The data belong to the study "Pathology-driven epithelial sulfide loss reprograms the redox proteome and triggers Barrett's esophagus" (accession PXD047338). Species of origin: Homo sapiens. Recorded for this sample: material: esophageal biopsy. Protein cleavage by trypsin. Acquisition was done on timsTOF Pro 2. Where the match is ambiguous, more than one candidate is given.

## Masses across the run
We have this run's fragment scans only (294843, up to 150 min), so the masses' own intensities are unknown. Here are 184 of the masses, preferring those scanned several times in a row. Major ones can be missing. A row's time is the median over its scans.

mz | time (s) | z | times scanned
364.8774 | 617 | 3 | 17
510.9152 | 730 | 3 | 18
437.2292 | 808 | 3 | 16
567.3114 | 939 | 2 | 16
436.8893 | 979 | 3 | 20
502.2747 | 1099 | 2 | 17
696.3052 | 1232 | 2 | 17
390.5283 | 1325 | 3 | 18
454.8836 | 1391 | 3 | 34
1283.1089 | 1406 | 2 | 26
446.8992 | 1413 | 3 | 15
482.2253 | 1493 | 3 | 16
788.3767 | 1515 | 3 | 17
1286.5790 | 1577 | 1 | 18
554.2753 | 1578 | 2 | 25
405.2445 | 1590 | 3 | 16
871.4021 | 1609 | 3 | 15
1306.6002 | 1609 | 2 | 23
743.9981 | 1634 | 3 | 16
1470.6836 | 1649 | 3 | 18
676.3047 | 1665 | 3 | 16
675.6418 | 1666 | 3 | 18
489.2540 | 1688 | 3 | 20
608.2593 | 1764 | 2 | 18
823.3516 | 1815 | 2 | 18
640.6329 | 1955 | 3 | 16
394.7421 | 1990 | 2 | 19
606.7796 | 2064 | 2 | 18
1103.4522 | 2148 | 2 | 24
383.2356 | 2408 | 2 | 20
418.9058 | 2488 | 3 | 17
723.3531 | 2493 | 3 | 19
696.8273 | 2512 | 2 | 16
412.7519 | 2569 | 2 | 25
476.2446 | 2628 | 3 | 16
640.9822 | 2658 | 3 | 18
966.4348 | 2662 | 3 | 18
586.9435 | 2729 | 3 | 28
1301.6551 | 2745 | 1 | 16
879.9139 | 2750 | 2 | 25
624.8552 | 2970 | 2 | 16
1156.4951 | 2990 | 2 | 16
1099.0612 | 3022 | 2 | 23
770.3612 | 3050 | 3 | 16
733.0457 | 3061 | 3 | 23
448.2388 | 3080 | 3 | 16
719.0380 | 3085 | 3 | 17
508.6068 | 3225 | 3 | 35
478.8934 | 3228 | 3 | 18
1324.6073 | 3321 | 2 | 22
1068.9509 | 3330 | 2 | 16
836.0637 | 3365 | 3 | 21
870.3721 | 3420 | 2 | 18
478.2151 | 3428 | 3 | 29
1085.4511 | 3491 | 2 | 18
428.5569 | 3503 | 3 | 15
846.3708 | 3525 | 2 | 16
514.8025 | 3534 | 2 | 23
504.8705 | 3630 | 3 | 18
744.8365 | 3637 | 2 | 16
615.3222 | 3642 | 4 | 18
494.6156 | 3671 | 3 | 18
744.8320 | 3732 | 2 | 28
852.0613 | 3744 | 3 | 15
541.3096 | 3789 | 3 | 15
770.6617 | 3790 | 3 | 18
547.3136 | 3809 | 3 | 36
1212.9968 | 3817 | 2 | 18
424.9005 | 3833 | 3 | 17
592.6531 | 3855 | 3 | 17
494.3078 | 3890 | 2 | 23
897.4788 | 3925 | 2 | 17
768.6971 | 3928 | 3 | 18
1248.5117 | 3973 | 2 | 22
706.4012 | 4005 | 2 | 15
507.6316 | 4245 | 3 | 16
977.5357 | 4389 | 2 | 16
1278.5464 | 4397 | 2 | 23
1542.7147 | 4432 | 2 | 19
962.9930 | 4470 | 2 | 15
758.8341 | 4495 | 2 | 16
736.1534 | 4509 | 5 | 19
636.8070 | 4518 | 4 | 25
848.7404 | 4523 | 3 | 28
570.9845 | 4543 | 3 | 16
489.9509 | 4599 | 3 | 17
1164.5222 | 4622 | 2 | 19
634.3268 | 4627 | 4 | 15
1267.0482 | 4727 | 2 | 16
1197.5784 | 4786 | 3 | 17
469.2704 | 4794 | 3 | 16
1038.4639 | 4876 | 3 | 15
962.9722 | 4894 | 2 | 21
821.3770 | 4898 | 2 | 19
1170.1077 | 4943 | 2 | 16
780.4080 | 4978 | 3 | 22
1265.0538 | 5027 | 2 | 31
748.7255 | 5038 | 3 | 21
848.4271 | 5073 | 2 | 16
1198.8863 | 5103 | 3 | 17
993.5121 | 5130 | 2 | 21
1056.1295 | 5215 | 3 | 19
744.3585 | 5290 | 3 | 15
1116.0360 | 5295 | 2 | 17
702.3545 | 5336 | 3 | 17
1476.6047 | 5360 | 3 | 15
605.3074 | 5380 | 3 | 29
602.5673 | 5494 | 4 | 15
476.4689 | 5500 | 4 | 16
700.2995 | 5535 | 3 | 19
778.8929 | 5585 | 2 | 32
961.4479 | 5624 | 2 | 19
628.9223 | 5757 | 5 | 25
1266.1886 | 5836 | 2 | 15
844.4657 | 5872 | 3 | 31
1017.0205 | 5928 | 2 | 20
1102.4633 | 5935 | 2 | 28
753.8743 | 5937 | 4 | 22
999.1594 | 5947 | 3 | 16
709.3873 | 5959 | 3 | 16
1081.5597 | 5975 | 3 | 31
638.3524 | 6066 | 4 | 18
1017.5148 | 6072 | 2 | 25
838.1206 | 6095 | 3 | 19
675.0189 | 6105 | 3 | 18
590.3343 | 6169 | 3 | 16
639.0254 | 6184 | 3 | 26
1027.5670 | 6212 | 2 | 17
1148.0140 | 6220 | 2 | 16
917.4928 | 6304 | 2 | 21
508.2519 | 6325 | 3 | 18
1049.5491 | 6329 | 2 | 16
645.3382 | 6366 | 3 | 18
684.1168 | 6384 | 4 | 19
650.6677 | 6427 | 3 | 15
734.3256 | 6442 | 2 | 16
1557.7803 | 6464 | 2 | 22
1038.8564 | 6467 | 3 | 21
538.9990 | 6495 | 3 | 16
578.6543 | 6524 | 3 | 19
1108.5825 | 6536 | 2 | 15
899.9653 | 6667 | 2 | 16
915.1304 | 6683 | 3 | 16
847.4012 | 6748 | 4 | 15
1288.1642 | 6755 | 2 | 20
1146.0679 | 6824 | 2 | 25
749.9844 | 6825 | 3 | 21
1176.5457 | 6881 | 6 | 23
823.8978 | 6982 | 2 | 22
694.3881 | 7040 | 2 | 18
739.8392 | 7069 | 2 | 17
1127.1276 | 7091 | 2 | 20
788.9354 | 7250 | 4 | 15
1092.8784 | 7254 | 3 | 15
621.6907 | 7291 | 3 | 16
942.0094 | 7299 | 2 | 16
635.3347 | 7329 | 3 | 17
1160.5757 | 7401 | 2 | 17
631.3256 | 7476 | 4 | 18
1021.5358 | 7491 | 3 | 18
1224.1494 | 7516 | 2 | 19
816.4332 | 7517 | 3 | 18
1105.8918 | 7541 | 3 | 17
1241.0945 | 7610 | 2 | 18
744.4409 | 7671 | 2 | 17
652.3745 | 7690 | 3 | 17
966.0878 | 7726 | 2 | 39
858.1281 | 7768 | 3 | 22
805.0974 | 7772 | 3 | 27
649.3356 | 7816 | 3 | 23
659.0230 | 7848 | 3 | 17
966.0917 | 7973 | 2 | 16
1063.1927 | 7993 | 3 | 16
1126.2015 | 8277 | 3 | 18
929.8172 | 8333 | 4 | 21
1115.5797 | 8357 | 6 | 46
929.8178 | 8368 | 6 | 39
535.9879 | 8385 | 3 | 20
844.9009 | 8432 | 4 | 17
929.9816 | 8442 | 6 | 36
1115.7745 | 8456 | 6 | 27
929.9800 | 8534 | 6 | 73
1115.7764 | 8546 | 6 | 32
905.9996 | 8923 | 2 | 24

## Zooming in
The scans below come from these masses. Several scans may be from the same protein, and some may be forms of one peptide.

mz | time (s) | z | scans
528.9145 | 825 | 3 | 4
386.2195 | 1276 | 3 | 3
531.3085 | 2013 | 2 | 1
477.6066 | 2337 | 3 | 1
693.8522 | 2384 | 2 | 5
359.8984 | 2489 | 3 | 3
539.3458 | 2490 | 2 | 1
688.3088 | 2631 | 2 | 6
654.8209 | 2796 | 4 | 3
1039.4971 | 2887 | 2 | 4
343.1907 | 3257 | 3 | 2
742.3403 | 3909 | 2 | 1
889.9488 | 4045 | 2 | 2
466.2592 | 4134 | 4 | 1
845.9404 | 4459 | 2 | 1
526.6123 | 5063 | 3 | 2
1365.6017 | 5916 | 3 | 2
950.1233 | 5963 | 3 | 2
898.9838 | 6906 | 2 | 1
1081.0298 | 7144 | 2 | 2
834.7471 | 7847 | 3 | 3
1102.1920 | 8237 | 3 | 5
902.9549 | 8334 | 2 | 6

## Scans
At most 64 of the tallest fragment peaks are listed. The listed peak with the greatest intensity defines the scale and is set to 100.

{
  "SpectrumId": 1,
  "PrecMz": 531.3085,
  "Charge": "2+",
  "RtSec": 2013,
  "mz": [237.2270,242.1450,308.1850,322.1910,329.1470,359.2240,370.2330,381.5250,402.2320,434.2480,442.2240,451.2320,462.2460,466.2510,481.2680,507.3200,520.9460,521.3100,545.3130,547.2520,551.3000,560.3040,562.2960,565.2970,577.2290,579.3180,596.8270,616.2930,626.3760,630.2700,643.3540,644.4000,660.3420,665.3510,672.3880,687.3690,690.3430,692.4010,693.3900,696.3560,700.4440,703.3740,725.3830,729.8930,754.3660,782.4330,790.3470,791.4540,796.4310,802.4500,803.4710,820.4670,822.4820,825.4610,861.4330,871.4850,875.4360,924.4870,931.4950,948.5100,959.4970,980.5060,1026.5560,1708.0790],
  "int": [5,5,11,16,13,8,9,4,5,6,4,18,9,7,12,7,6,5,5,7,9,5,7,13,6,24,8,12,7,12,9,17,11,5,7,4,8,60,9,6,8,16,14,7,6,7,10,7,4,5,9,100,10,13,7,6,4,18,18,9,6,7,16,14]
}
Best hit: LQQLKEFR
P(correct): 0.99
Fragment ions:
- 242.1450: b2
- 322.1910: y2
- 402.2320: y6-NH3²⁺
- 451.2320: y3
- 466.2510: y7-NH3²⁺
- 562.2960: y4-NH3
- 579.3180: y4
- 692.4010: y5
- 802.4500: y6-H2O
- 820.4670: y6
- 931.4950: y7-NH3
- 948.5100: y7

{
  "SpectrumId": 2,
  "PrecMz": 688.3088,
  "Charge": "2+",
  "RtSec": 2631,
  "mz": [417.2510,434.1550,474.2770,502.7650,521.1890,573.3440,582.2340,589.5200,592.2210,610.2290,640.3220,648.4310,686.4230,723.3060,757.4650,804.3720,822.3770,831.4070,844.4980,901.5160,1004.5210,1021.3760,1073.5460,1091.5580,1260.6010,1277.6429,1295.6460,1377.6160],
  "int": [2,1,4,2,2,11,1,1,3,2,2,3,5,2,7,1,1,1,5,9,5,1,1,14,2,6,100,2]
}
Best hit: none found

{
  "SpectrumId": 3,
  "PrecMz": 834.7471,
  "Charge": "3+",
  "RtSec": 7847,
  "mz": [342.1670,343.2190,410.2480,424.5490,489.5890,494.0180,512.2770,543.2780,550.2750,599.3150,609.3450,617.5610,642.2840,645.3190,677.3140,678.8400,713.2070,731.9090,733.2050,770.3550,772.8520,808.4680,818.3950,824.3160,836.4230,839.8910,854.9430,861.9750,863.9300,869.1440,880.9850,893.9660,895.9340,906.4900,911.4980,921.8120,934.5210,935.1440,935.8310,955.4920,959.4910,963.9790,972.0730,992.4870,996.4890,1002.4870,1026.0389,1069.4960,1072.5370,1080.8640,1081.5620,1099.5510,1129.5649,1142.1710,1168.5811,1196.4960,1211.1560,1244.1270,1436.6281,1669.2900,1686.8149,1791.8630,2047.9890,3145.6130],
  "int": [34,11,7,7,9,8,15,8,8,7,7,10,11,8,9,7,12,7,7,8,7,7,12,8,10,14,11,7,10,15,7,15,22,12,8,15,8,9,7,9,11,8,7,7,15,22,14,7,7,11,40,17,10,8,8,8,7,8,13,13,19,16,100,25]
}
Best hit: (+42.01)-ADLLGSILSSM(+15.99)EKPPSLGDQETR
P(correct): 0.90
Fragment ions:
- 342.1670: b3
- 512.2770: b5
- 550.2750: y10²⁺
- 599.3150: b6
- 678.8400: y12²⁺
- 818.3950: y7
- 863.9300: y16-CH4SO²⁺
- 895.9340: y16²⁺
- 1002.4870: y9
- 1072.5370: y20-NH3²⁺
- 1099.5510: y10
- 2047.9890: y19

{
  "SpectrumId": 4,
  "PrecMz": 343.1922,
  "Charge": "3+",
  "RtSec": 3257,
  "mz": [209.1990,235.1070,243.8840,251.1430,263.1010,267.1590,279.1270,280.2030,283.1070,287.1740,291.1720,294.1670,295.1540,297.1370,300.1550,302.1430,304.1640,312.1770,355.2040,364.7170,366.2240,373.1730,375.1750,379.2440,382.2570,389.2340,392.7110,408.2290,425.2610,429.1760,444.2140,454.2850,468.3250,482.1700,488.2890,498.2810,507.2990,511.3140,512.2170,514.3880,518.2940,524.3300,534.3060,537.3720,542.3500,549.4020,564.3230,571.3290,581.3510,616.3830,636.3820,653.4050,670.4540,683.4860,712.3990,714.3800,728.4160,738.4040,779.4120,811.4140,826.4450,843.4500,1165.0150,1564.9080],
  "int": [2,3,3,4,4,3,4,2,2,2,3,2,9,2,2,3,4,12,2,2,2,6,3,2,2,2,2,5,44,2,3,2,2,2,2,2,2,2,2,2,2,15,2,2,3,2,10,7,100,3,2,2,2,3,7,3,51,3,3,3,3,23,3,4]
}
Best hit: LADFGVLHR
P(correct): 0.99
Fragment ions:
- 235.1070: internal DF-CO
- 263.1010: internal DF
- 294.1670: y2-H2O
- 295.1540: y2-NH3
- 300.1550: b3
- 304.1640: internal FGV
- 312.1770: y2
- 364.7170: y6²⁺
- 425.2610: y3
- 507.2990: y4-NH3
- 524.3300: y4
- 564.3230: y5-NH3
- 581.3510: y5
- 728.4160: y6
- 843.4500: y7

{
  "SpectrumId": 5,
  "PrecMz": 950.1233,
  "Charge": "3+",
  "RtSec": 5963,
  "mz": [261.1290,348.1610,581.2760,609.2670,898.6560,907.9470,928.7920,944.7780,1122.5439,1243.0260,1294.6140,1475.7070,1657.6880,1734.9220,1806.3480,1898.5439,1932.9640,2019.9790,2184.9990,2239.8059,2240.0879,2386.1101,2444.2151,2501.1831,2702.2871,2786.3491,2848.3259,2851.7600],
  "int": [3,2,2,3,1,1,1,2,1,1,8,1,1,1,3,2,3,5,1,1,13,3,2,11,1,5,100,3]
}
Best hit: M(+15.99)LSGGFGYSPFLSITDGNM(+15.99)PGTRPASR
P(correct): 0.60
Close rivals: something else (prob. 0.40)
Fragment ions:
- 261.1290: b2
- 348.1610: b3
- 581.2760: a6
- 609.2670: b6
- 928.7920: parent-CH4SO³⁺
- 1294.6140: y25²⁺
- 1932.9640: y18
- 2019.9790: y19
- 2240.0879: y21
- 2444.2151: y23
- 2501.1831: y24

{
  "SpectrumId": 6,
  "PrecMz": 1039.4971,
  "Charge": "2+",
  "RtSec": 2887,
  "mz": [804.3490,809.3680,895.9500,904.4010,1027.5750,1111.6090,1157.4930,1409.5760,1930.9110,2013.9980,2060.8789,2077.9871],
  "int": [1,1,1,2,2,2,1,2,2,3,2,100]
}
Best hit: DTSVEGSEM(+15.99)VPGKVELQEK
P(correct): 0.60
Close rivals: something else (prob. 0.40)
Fragment ions:
- 1027.5750: y9
- 2077.9871: parent

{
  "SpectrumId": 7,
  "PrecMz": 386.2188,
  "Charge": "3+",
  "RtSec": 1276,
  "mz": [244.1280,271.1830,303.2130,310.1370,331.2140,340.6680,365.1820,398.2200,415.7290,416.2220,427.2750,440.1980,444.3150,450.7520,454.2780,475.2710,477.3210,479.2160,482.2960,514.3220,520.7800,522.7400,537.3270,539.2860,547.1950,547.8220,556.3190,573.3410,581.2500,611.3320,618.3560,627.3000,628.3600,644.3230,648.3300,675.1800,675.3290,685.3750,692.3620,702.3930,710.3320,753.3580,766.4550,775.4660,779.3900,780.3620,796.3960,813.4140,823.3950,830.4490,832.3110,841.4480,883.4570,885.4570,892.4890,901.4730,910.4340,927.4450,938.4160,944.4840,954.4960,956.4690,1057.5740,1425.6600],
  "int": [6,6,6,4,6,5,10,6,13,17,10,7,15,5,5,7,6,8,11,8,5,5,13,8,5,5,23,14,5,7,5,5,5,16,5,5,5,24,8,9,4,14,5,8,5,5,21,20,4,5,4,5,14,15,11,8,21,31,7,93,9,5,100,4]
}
Best hit: VINQEELRR
P(correct): 0.99
Fragment ions:
- 331.2140: y2
- 415.7290: y6²⁺
- 427.2750: y3-NH3
- 520.7800: y8-NH3²⁺
- 556.3190: y4-NH3
- 573.3410: y4
- 685.3750: y5-NH3
- 702.3930: y5
- 813.4140: y6-NH3
- 830.4490: y6
- 944.4840: y7
- 1057.5740: y8

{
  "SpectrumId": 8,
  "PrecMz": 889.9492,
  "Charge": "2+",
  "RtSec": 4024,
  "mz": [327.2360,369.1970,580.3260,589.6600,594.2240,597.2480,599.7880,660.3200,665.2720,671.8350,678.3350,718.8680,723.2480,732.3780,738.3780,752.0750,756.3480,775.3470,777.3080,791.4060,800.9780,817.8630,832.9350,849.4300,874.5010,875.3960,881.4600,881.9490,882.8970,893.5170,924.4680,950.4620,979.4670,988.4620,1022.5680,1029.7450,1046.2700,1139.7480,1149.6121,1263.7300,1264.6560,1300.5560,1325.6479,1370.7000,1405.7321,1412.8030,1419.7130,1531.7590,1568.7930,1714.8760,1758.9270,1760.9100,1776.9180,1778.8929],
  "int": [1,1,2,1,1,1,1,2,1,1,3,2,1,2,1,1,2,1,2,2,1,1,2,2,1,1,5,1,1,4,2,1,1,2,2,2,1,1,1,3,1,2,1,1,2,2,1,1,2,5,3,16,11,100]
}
Best hit: NPEISHLLNNPDIM(+15.99)R
P(correct): 0.90
Fragment ions:
- 660.3200: b6-H2O
- 791.4060: b7
- 832.9350: y14²⁺
- 875.3960: y7
- 1325.6479: y11
- 1778.8929: parent

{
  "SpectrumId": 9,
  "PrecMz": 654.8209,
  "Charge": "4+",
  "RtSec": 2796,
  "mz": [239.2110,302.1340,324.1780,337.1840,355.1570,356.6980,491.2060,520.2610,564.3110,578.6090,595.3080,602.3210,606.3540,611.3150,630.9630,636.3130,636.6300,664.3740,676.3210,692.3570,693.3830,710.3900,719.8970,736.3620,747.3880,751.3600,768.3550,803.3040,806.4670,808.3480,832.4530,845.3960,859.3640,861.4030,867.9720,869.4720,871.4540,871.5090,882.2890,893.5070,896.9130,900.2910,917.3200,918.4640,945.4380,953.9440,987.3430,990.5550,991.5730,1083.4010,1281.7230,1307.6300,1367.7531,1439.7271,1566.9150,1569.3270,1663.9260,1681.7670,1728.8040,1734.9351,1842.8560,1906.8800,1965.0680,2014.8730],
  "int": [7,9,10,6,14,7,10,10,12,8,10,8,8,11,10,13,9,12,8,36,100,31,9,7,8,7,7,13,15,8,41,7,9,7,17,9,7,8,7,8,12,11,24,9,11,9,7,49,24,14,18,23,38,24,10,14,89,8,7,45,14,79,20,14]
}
Best hit: QKPQEVPQENGM(+15.99)EDPSISFSKPK
P(correct): 0.90
Fragment ions:
- 337.1840: b3-NH3
- 355.1570: internal PQE
- 606.3540: y5
- 611.3150: b5
- 693.3830: y6
- 710.3900: b6
- 768.3550: y14-NH3²⁺
- 806.4670: y7
- 893.5070: y8
- 896.9130: y16-NH3²⁺
- 918.4640: b8-NH3
- 945.4380: y17-NH3²⁺
- 953.9440: y17²⁺
- 990.5550: y9
- 1681.7670: y15
- 1906.8800: y17

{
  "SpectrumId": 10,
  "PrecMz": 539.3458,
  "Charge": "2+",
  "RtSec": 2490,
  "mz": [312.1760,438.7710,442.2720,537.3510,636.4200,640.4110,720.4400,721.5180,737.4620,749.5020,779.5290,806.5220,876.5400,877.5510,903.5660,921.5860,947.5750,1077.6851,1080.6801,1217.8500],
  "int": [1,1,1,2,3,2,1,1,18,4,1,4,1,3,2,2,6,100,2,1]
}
Best hit: LARPVVLGPR
P(correct): 0.99
Fragment ions:
- 438.7710: y8-NH3²⁺
- 442.2720: y4
- 537.3510: b5
- 636.4200: b6
- 640.4110: y6
- 720.4400: y7-NH3
- 737.4620: y7
- 749.5020: b7
- 806.5220: b8
- 876.5400: y8-NH3
- 903.5660: b9
- 947.5750: y9-NH3
- 1077.6851: parent

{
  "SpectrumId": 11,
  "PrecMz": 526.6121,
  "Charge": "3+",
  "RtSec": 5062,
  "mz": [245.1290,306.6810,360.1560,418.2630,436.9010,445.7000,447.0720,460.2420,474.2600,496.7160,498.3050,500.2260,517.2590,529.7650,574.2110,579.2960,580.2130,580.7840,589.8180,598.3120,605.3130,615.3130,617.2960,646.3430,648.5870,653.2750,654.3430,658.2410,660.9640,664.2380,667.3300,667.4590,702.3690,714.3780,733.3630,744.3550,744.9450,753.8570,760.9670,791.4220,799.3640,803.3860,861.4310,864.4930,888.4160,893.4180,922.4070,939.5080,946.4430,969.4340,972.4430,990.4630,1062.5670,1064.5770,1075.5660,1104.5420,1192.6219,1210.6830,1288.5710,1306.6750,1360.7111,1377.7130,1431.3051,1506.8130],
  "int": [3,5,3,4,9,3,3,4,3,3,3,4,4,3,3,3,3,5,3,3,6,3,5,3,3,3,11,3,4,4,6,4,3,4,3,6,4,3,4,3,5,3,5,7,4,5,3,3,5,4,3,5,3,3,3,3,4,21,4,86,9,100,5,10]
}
Best hit: SLAPFDREPFTLGK
P(correct): 0.98
Fragment ions:
- 245.1290: internal PF
- 360.1560: internal PFD
- 418.2630: y4
- 474.2600: y8²⁺
- 580.7840: b10²⁺
- 605.3130: y10²⁺
- 791.4220: y7
- 1062.5670: y9
- 1306.6750: y11
- 1360.7111: y12-NH3
- 1377.7130: y12

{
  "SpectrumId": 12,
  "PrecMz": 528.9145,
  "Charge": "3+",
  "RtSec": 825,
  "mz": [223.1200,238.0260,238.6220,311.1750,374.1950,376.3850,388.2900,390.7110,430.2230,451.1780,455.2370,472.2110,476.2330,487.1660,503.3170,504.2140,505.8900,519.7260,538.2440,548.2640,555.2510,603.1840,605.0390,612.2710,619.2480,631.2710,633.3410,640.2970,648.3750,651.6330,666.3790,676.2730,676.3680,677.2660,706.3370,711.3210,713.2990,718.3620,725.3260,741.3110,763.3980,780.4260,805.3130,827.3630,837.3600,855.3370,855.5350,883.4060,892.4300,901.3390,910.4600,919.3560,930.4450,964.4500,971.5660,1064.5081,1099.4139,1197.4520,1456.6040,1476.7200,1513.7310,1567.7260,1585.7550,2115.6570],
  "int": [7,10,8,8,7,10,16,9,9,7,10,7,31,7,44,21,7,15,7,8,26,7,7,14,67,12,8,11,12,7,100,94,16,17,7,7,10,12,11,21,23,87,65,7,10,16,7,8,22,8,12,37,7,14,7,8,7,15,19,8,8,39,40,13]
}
Best hit: M(+15.99)RAEDGENYDIKK
P(correct): 0.99
Fragment ions:
- 388.2900: y3
- 390.7110: y6²⁺
- 451.1780: b8-H2O²⁺
- 455.2370: y7²⁺
- 472.2110: internal RAED
- 503.3170: y4
- 555.2510: b5-CH4SO
- 612.2710: b6-CH4SO
- 619.2480: b5
- 648.3750: y5-H2O
- 666.3790: y5
- 676.2730: b6
- 741.3110: b7-CH4SO
- 763.3980: y6-NH3
- 780.4260: y6
- 805.3130: b7
- 892.4300: y7-NH3
- 901.3390: b8-H2O
- 919.3560: b8
- 1197.4520: b10

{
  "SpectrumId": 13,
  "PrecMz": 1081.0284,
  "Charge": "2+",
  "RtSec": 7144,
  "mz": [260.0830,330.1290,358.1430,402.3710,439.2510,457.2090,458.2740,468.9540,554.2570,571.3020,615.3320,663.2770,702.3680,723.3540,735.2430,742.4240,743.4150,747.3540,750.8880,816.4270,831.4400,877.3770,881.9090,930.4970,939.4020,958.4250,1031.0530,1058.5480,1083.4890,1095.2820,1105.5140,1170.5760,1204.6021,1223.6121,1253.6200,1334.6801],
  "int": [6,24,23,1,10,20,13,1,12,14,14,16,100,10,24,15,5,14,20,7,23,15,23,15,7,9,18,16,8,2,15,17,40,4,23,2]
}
Best hit: (-17.03)-QM(+15.99)VVLEEEFQNISPEELK
P(correct): 0.90
Fragment ions:
- 358.1430: b3
- 457.2090: b4
- 615.3320: y5
- 702.3680: y6
- 723.3540: y12-NH3²⁺
- 939.4020: b8-H2O
- 1204.6021: y10

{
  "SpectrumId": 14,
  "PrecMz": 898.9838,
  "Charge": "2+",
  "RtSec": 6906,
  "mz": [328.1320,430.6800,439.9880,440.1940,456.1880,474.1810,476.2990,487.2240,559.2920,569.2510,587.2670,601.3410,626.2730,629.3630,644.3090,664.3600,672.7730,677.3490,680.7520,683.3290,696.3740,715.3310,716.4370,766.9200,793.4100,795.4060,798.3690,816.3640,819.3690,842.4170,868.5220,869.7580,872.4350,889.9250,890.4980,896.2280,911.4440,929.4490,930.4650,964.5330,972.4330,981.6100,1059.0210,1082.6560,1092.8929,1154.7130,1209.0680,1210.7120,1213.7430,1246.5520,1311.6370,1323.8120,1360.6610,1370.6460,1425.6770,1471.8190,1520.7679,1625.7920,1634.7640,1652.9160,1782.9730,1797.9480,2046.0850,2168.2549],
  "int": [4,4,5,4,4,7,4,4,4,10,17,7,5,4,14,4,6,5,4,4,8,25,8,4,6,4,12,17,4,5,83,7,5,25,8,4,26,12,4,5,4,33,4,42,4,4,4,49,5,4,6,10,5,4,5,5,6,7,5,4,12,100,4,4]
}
Best hit: AGESELGATLPELQLLR
P(correct): 0.90
Fragment ions:
- 474.1810: b5
- 569.2510: b6-H2O
- 587.2670: b6
- 626.2730: b7-H2O
- 715.3310: b8
- 798.3690: b9-H2O
- 816.3640: b9
- 868.5220: y7
- 911.4440: b10-H2O
- 929.4490: b10
- 981.6100: y8
- 1082.6560: y9
- 1210.7120: y11
- 1323.8120: y12

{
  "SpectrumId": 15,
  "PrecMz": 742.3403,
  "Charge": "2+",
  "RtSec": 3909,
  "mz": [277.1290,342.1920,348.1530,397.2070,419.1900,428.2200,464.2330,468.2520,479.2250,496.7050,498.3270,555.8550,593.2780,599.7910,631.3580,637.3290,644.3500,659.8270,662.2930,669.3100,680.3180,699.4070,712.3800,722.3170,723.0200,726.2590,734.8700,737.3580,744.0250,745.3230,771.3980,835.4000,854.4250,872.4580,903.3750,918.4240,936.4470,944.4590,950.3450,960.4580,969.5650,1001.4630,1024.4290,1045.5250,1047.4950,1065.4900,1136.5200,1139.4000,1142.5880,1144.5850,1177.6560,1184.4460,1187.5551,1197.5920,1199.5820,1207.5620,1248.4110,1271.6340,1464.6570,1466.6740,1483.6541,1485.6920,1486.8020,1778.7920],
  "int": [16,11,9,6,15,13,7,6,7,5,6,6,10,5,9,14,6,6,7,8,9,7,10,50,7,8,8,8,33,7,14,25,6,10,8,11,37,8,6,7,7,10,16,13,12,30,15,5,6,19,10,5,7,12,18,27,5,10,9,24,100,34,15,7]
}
Best hit: FEAAETLEEAAM(+15.99)R
P(correct): 0.99
Fragment ions:
- 348.1530: b3
- 419.1900: b4
- 464.2330: y4
- 593.2780: y5
- 722.3170: y6
- 771.3980: y7-CH4SO
- 835.4000: y7
- 918.4240: y8-H2O
- 936.4470: y8
- 1047.4950: y9-H2O
- 1065.4900: y9
- 1136.5200: y10
- 1207.5620: y11

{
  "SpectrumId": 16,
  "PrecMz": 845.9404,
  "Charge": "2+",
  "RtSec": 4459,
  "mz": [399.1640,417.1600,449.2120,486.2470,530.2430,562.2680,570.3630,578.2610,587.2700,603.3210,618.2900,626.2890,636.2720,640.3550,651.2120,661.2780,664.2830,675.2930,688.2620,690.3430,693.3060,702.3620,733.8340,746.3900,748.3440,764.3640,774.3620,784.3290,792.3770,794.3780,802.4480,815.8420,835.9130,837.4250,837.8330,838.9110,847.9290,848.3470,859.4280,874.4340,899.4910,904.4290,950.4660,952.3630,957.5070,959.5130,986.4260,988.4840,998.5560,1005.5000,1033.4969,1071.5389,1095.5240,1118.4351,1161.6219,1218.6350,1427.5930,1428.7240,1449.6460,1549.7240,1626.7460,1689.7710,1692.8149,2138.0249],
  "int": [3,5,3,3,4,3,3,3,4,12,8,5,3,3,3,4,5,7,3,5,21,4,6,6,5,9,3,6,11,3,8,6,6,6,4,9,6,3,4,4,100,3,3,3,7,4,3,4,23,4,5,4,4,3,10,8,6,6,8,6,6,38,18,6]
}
Best hit: ITEEGYVPTAQDVLR
P(correct): 0.90
Fragment ions:
- 417.1600: internal TEEG
- 530.2430: b5
- 675.2930: b6-H2O
- 693.3060: b6
- 774.3620: b7-H2O
- 792.3770: b7
- 802.4480: y7
- 837.4250: parent-NH3²⁺
- 899.4910: y8
- 998.5560: y9
- 1161.6219: y10
- 1218.6350: y11

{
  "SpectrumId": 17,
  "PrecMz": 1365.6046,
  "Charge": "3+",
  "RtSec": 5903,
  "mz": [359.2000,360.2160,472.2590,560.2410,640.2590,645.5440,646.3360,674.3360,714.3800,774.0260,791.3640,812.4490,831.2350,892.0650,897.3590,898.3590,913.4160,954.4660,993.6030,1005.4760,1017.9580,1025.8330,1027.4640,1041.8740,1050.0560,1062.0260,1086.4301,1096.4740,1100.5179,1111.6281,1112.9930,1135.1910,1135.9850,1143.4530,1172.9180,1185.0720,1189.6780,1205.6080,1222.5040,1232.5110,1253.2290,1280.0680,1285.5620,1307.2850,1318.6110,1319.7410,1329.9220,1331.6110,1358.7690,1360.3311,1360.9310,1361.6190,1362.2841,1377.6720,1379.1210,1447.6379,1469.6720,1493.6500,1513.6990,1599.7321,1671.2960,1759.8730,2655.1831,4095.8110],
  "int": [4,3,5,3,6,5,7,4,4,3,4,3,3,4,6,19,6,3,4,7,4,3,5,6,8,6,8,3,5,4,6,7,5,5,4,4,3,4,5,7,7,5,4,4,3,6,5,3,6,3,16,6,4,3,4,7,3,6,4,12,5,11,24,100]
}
Best hit: M(+15.99)YTDIQEPM(+15.99)LNAAQEQFGGNPFASVGSSSSSGEGTQPSR
P(correct): 0.60
Close rivals: something else (prob. 0.40)
Fragment ions:
- 359.2000: y3
- 640.2590: b5
- 897.3590: b7
- 1005.4760: y10
- 1017.9580: y22-H2O²⁺
- 1100.5179: y23²⁺
- 1493.6500: b13-NH3
- 1599.7321: y32²⁺
- 2655.1831: b24-H2O

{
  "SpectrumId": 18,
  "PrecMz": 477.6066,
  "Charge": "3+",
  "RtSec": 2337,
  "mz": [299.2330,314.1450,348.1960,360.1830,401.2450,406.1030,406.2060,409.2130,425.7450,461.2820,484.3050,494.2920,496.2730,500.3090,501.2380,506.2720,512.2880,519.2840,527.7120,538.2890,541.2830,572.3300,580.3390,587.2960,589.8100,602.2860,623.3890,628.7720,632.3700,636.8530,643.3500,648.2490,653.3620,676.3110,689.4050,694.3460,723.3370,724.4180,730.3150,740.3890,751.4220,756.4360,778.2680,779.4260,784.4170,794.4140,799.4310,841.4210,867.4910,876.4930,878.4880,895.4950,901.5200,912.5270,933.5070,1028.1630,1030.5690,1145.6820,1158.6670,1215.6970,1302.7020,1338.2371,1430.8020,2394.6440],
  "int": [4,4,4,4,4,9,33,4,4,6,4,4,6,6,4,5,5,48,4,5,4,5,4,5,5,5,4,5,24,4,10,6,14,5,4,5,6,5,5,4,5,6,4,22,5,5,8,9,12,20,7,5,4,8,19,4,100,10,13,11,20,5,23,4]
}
Best hit: KSGKPGPFLLSGSR
P(correct): 0.99
Fragment ions:
- 401.2450: b4
- 406.2060: y4
- 512.2880: internal PGPFL
- 519.2840: y5
- 538.2890: b6-NH3
- 632.3700: y6
- 643.3500: y13-NH3²⁺
- 779.4260: y7
- 799.4310: b8
- 876.4930: y8
- 895.4950: b9-NH3
- 912.5270: b9
- 933.5070: y9
- 1030.5690: y10
- 1158.6670: y11
- 1215.6970: y12
- 1302.7020: y13
- 1430.8020: parent

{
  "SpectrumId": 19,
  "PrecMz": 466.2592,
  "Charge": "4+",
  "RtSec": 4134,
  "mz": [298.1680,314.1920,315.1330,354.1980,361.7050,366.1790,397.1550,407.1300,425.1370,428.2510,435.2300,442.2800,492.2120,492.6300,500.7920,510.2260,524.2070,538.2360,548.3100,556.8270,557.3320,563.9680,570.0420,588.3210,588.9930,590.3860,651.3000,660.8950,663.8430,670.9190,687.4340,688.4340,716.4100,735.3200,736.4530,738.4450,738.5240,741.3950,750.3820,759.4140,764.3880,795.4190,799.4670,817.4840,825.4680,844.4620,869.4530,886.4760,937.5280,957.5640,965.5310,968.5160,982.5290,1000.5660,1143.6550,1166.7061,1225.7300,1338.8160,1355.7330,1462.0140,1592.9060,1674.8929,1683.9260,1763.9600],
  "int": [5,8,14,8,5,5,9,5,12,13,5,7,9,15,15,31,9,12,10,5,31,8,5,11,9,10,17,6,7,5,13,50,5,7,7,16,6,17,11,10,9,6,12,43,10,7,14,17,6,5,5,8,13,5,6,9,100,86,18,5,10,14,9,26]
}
Best hit: VGDDHLLLLQGEQLRR
P(correct): 0.90
Fragment ions:
- 314.1920: y2-NH3
- 425.1370: internal GDDH
- 435.2300: y7-NH3²⁺
- 492.6300: y12³⁺
- 524.2070: b5
- 548.3100: y9-NH3²⁺
- 556.8270: y9²⁺
- 588.3210: y15³⁺
- 738.4450: y12²⁺
- 741.3950: y6-NH3
- 750.3820: b7
- 844.4620: b15²⁺
- 869.4530: y7-NH3
- 886.4760: y7
- 982.5290: y8-NH3
- 1225.7300: y10
- 1338.8160: y11

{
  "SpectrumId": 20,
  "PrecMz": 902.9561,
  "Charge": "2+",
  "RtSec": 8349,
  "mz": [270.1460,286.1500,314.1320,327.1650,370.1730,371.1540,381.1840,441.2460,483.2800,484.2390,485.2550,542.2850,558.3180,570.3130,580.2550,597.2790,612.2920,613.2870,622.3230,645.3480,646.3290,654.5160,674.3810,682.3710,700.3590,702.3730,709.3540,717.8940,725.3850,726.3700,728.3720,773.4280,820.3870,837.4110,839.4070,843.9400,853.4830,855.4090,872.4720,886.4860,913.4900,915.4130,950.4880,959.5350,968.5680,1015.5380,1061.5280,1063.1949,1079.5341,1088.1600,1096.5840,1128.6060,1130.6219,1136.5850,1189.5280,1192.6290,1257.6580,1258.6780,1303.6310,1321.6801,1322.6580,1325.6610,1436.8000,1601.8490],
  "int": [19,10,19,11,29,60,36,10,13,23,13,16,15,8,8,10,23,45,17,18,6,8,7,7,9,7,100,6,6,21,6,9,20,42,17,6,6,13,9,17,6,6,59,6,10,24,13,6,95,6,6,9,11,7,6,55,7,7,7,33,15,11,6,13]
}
Best hit: not identified

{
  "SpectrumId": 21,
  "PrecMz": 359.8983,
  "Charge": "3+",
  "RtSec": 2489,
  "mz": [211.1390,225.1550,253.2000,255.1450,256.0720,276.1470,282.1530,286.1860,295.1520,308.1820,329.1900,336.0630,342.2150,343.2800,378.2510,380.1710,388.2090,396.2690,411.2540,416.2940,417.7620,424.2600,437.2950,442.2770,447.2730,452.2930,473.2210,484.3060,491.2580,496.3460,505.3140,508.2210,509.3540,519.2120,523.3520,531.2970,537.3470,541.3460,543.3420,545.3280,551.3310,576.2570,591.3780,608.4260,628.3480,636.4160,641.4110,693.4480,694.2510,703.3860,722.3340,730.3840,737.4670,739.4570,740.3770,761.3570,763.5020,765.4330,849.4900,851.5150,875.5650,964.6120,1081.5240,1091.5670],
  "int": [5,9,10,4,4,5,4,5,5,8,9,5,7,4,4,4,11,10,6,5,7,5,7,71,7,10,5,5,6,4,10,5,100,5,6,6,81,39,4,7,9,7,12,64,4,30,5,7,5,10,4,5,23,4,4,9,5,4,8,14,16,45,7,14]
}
Same neutral mass as scan 10, in a different charge state and at about the same time. The peaks in common include scan 10's b5, b6, y4 and y7.
Best hit: LARPVVLGPR
P(correct): 0.99
Fragment ions:
- 255.1450: y2-NH3
- 329.1900: y3
- 442.2770: y4
- 452.2930: b9²⁺
- 509.3540: a5
- 537.3470: b5
- 541.3460: y5
- 608.4260: a6
- 636.4160: b6
- 737.4670: y7
- 964.6120: y9

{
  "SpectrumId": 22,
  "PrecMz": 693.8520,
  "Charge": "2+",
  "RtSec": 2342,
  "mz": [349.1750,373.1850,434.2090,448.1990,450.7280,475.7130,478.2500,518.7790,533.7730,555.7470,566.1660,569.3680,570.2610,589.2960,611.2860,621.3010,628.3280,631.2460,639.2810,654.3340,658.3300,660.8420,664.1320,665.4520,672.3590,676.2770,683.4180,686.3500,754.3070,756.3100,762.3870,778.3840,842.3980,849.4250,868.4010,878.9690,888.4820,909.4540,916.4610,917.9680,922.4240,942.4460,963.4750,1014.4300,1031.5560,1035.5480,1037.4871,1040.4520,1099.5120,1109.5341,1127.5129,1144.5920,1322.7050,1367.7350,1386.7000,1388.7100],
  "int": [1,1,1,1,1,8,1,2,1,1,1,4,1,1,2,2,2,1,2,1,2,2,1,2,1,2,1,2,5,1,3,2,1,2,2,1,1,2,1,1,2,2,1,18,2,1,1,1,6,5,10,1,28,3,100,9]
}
Best hit: RTDEHDLM(+15.99)LLK
P(correct): 0.90
Fragment ions:
- 373.1850: b3
- 434.2090: b7²⁺
- 555.7470: b9-NH3²⁺
- 611.2860: a5
- 639.2810: b5
- 754.3070: b6
- 1014.4300: b8
- 1099.5120: a9
- 1127.5129: b9
- 1386.7000: parent

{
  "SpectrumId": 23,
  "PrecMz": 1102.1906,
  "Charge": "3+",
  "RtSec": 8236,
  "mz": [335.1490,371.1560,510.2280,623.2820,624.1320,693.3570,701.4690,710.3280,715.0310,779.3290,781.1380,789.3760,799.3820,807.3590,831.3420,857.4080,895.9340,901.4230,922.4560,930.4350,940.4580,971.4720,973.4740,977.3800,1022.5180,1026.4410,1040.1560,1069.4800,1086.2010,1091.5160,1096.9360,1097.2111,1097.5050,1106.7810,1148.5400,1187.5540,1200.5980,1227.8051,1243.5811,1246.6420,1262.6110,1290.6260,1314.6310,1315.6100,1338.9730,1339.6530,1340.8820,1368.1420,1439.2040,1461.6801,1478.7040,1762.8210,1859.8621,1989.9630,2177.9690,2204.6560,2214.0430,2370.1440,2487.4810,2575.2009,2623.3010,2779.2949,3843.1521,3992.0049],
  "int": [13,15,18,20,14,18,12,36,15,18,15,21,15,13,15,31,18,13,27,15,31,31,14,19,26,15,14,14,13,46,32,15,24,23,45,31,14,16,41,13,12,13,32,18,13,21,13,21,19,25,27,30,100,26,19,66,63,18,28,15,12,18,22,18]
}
Best hit: TAIAM(+31.99)GMAQALGPDTPFTAIAGSEIFSLEM(+15.99)SK
P(correct): 0.20
Close rivals: TAIAMGM(+31.99)AQALGPDTPFTAIAGSEIFSLEM(+15.99)SK (prob. 0.20); something else (prob. 0.60)
The doubt is over which residue is modified.
Fragment ions for the leading candidate:
- 371.1560: internal GPDT
- 510.2280: y4
- 710.3280: y6
- 779.3290: b8
- 857.4080: y7
- 922.4560: y17²⁺
- 1091.5160: b11
- 1148.5400: b12
- 1243.5811: y11
- 1290.6260: y25-NH3²⁺
- 1314.6310: y12
- 1461.6801: b15
- 1859.8621: b19-H2O
- 2214.0430: y21

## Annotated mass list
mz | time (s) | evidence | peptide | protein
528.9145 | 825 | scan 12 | M(+15.99)RAEDGENYDIKK | TBCA
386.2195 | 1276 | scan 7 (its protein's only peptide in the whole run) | VINQEELRR | ZNF830 (rests on one peptide)
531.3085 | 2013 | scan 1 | LQQLKEFR | TARS1
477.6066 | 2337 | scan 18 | KSGKPGPFLLSGSR | PAFAH1B1
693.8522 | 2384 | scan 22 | RTDEHDLM(+15.99)LLK | KLK10
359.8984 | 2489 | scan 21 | LARPVVLGPR | KLK10
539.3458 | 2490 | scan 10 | LARPVVLGPR | KLK10
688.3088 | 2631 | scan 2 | unknown | -
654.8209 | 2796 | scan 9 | QKPQEVPQENGM(+15.99)EDPSISFSKPK | NOP56
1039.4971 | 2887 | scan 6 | DTSVEGSEM(+15.99)VPGKVELQEK (uncertain) | RCC1, if the peptide is right
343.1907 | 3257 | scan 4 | LADFGVLHR | TARS1
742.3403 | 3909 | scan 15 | FEAAETLEEAAM(+15.99)R | KLC1
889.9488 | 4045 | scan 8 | NPEISHLLNNPDIM(+15.99)R | UBQLN2
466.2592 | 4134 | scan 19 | VGDDHLLLLQGEQLRR | KLK10
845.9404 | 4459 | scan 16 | ITEEGYVPTAQDVLR | GNA15
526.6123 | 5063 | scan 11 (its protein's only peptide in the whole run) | SLAPFDREPFTLGK | LCP2 (rests on one peptide)
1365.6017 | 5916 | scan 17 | M(+15.99)YTDIQEPM(+15.99)LNAAQEQFGGNPFASVGSSSSSGEGTQPSR (uncertain) | UBQLN2, if the peptide is right
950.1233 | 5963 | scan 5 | M(+15.99)LSGGFGYSPFLSITDGNM(+15.99)PGTRPASR (uncertain) | MLF2, if the peptide is right
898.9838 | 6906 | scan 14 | AGESELGATLPELQLLR | TTC22
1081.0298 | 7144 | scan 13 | (-17.03)-QM(+15.99)VVLEEEFQNISPEELK | GMFG
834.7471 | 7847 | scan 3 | (+42.01)-ADLLGSILSSM(+15.99)EKPPSLGDQETR | SPAG7
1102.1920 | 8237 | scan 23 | TAIAM(+31.99)GMAQALGPDTPFTAIAGSEIFSLEM(+15.99)SK (only a guess) | RUVBL2, if the peptide is right
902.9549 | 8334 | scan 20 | unknown | -

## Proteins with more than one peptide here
- Scans 1 and 4: 2 peptides of Threonine--tRNA ligase 1, cytoplasmic (TARS1, P26639). These scans cover residues 434-442 and 708-715 of its 723 residues.
- Scans 10, 19, 21 and 22: 3 peptides of Kallikrein-10 (KLK10, O43240). These scans cover residues 96-111 and 132-152 of its 276 residues.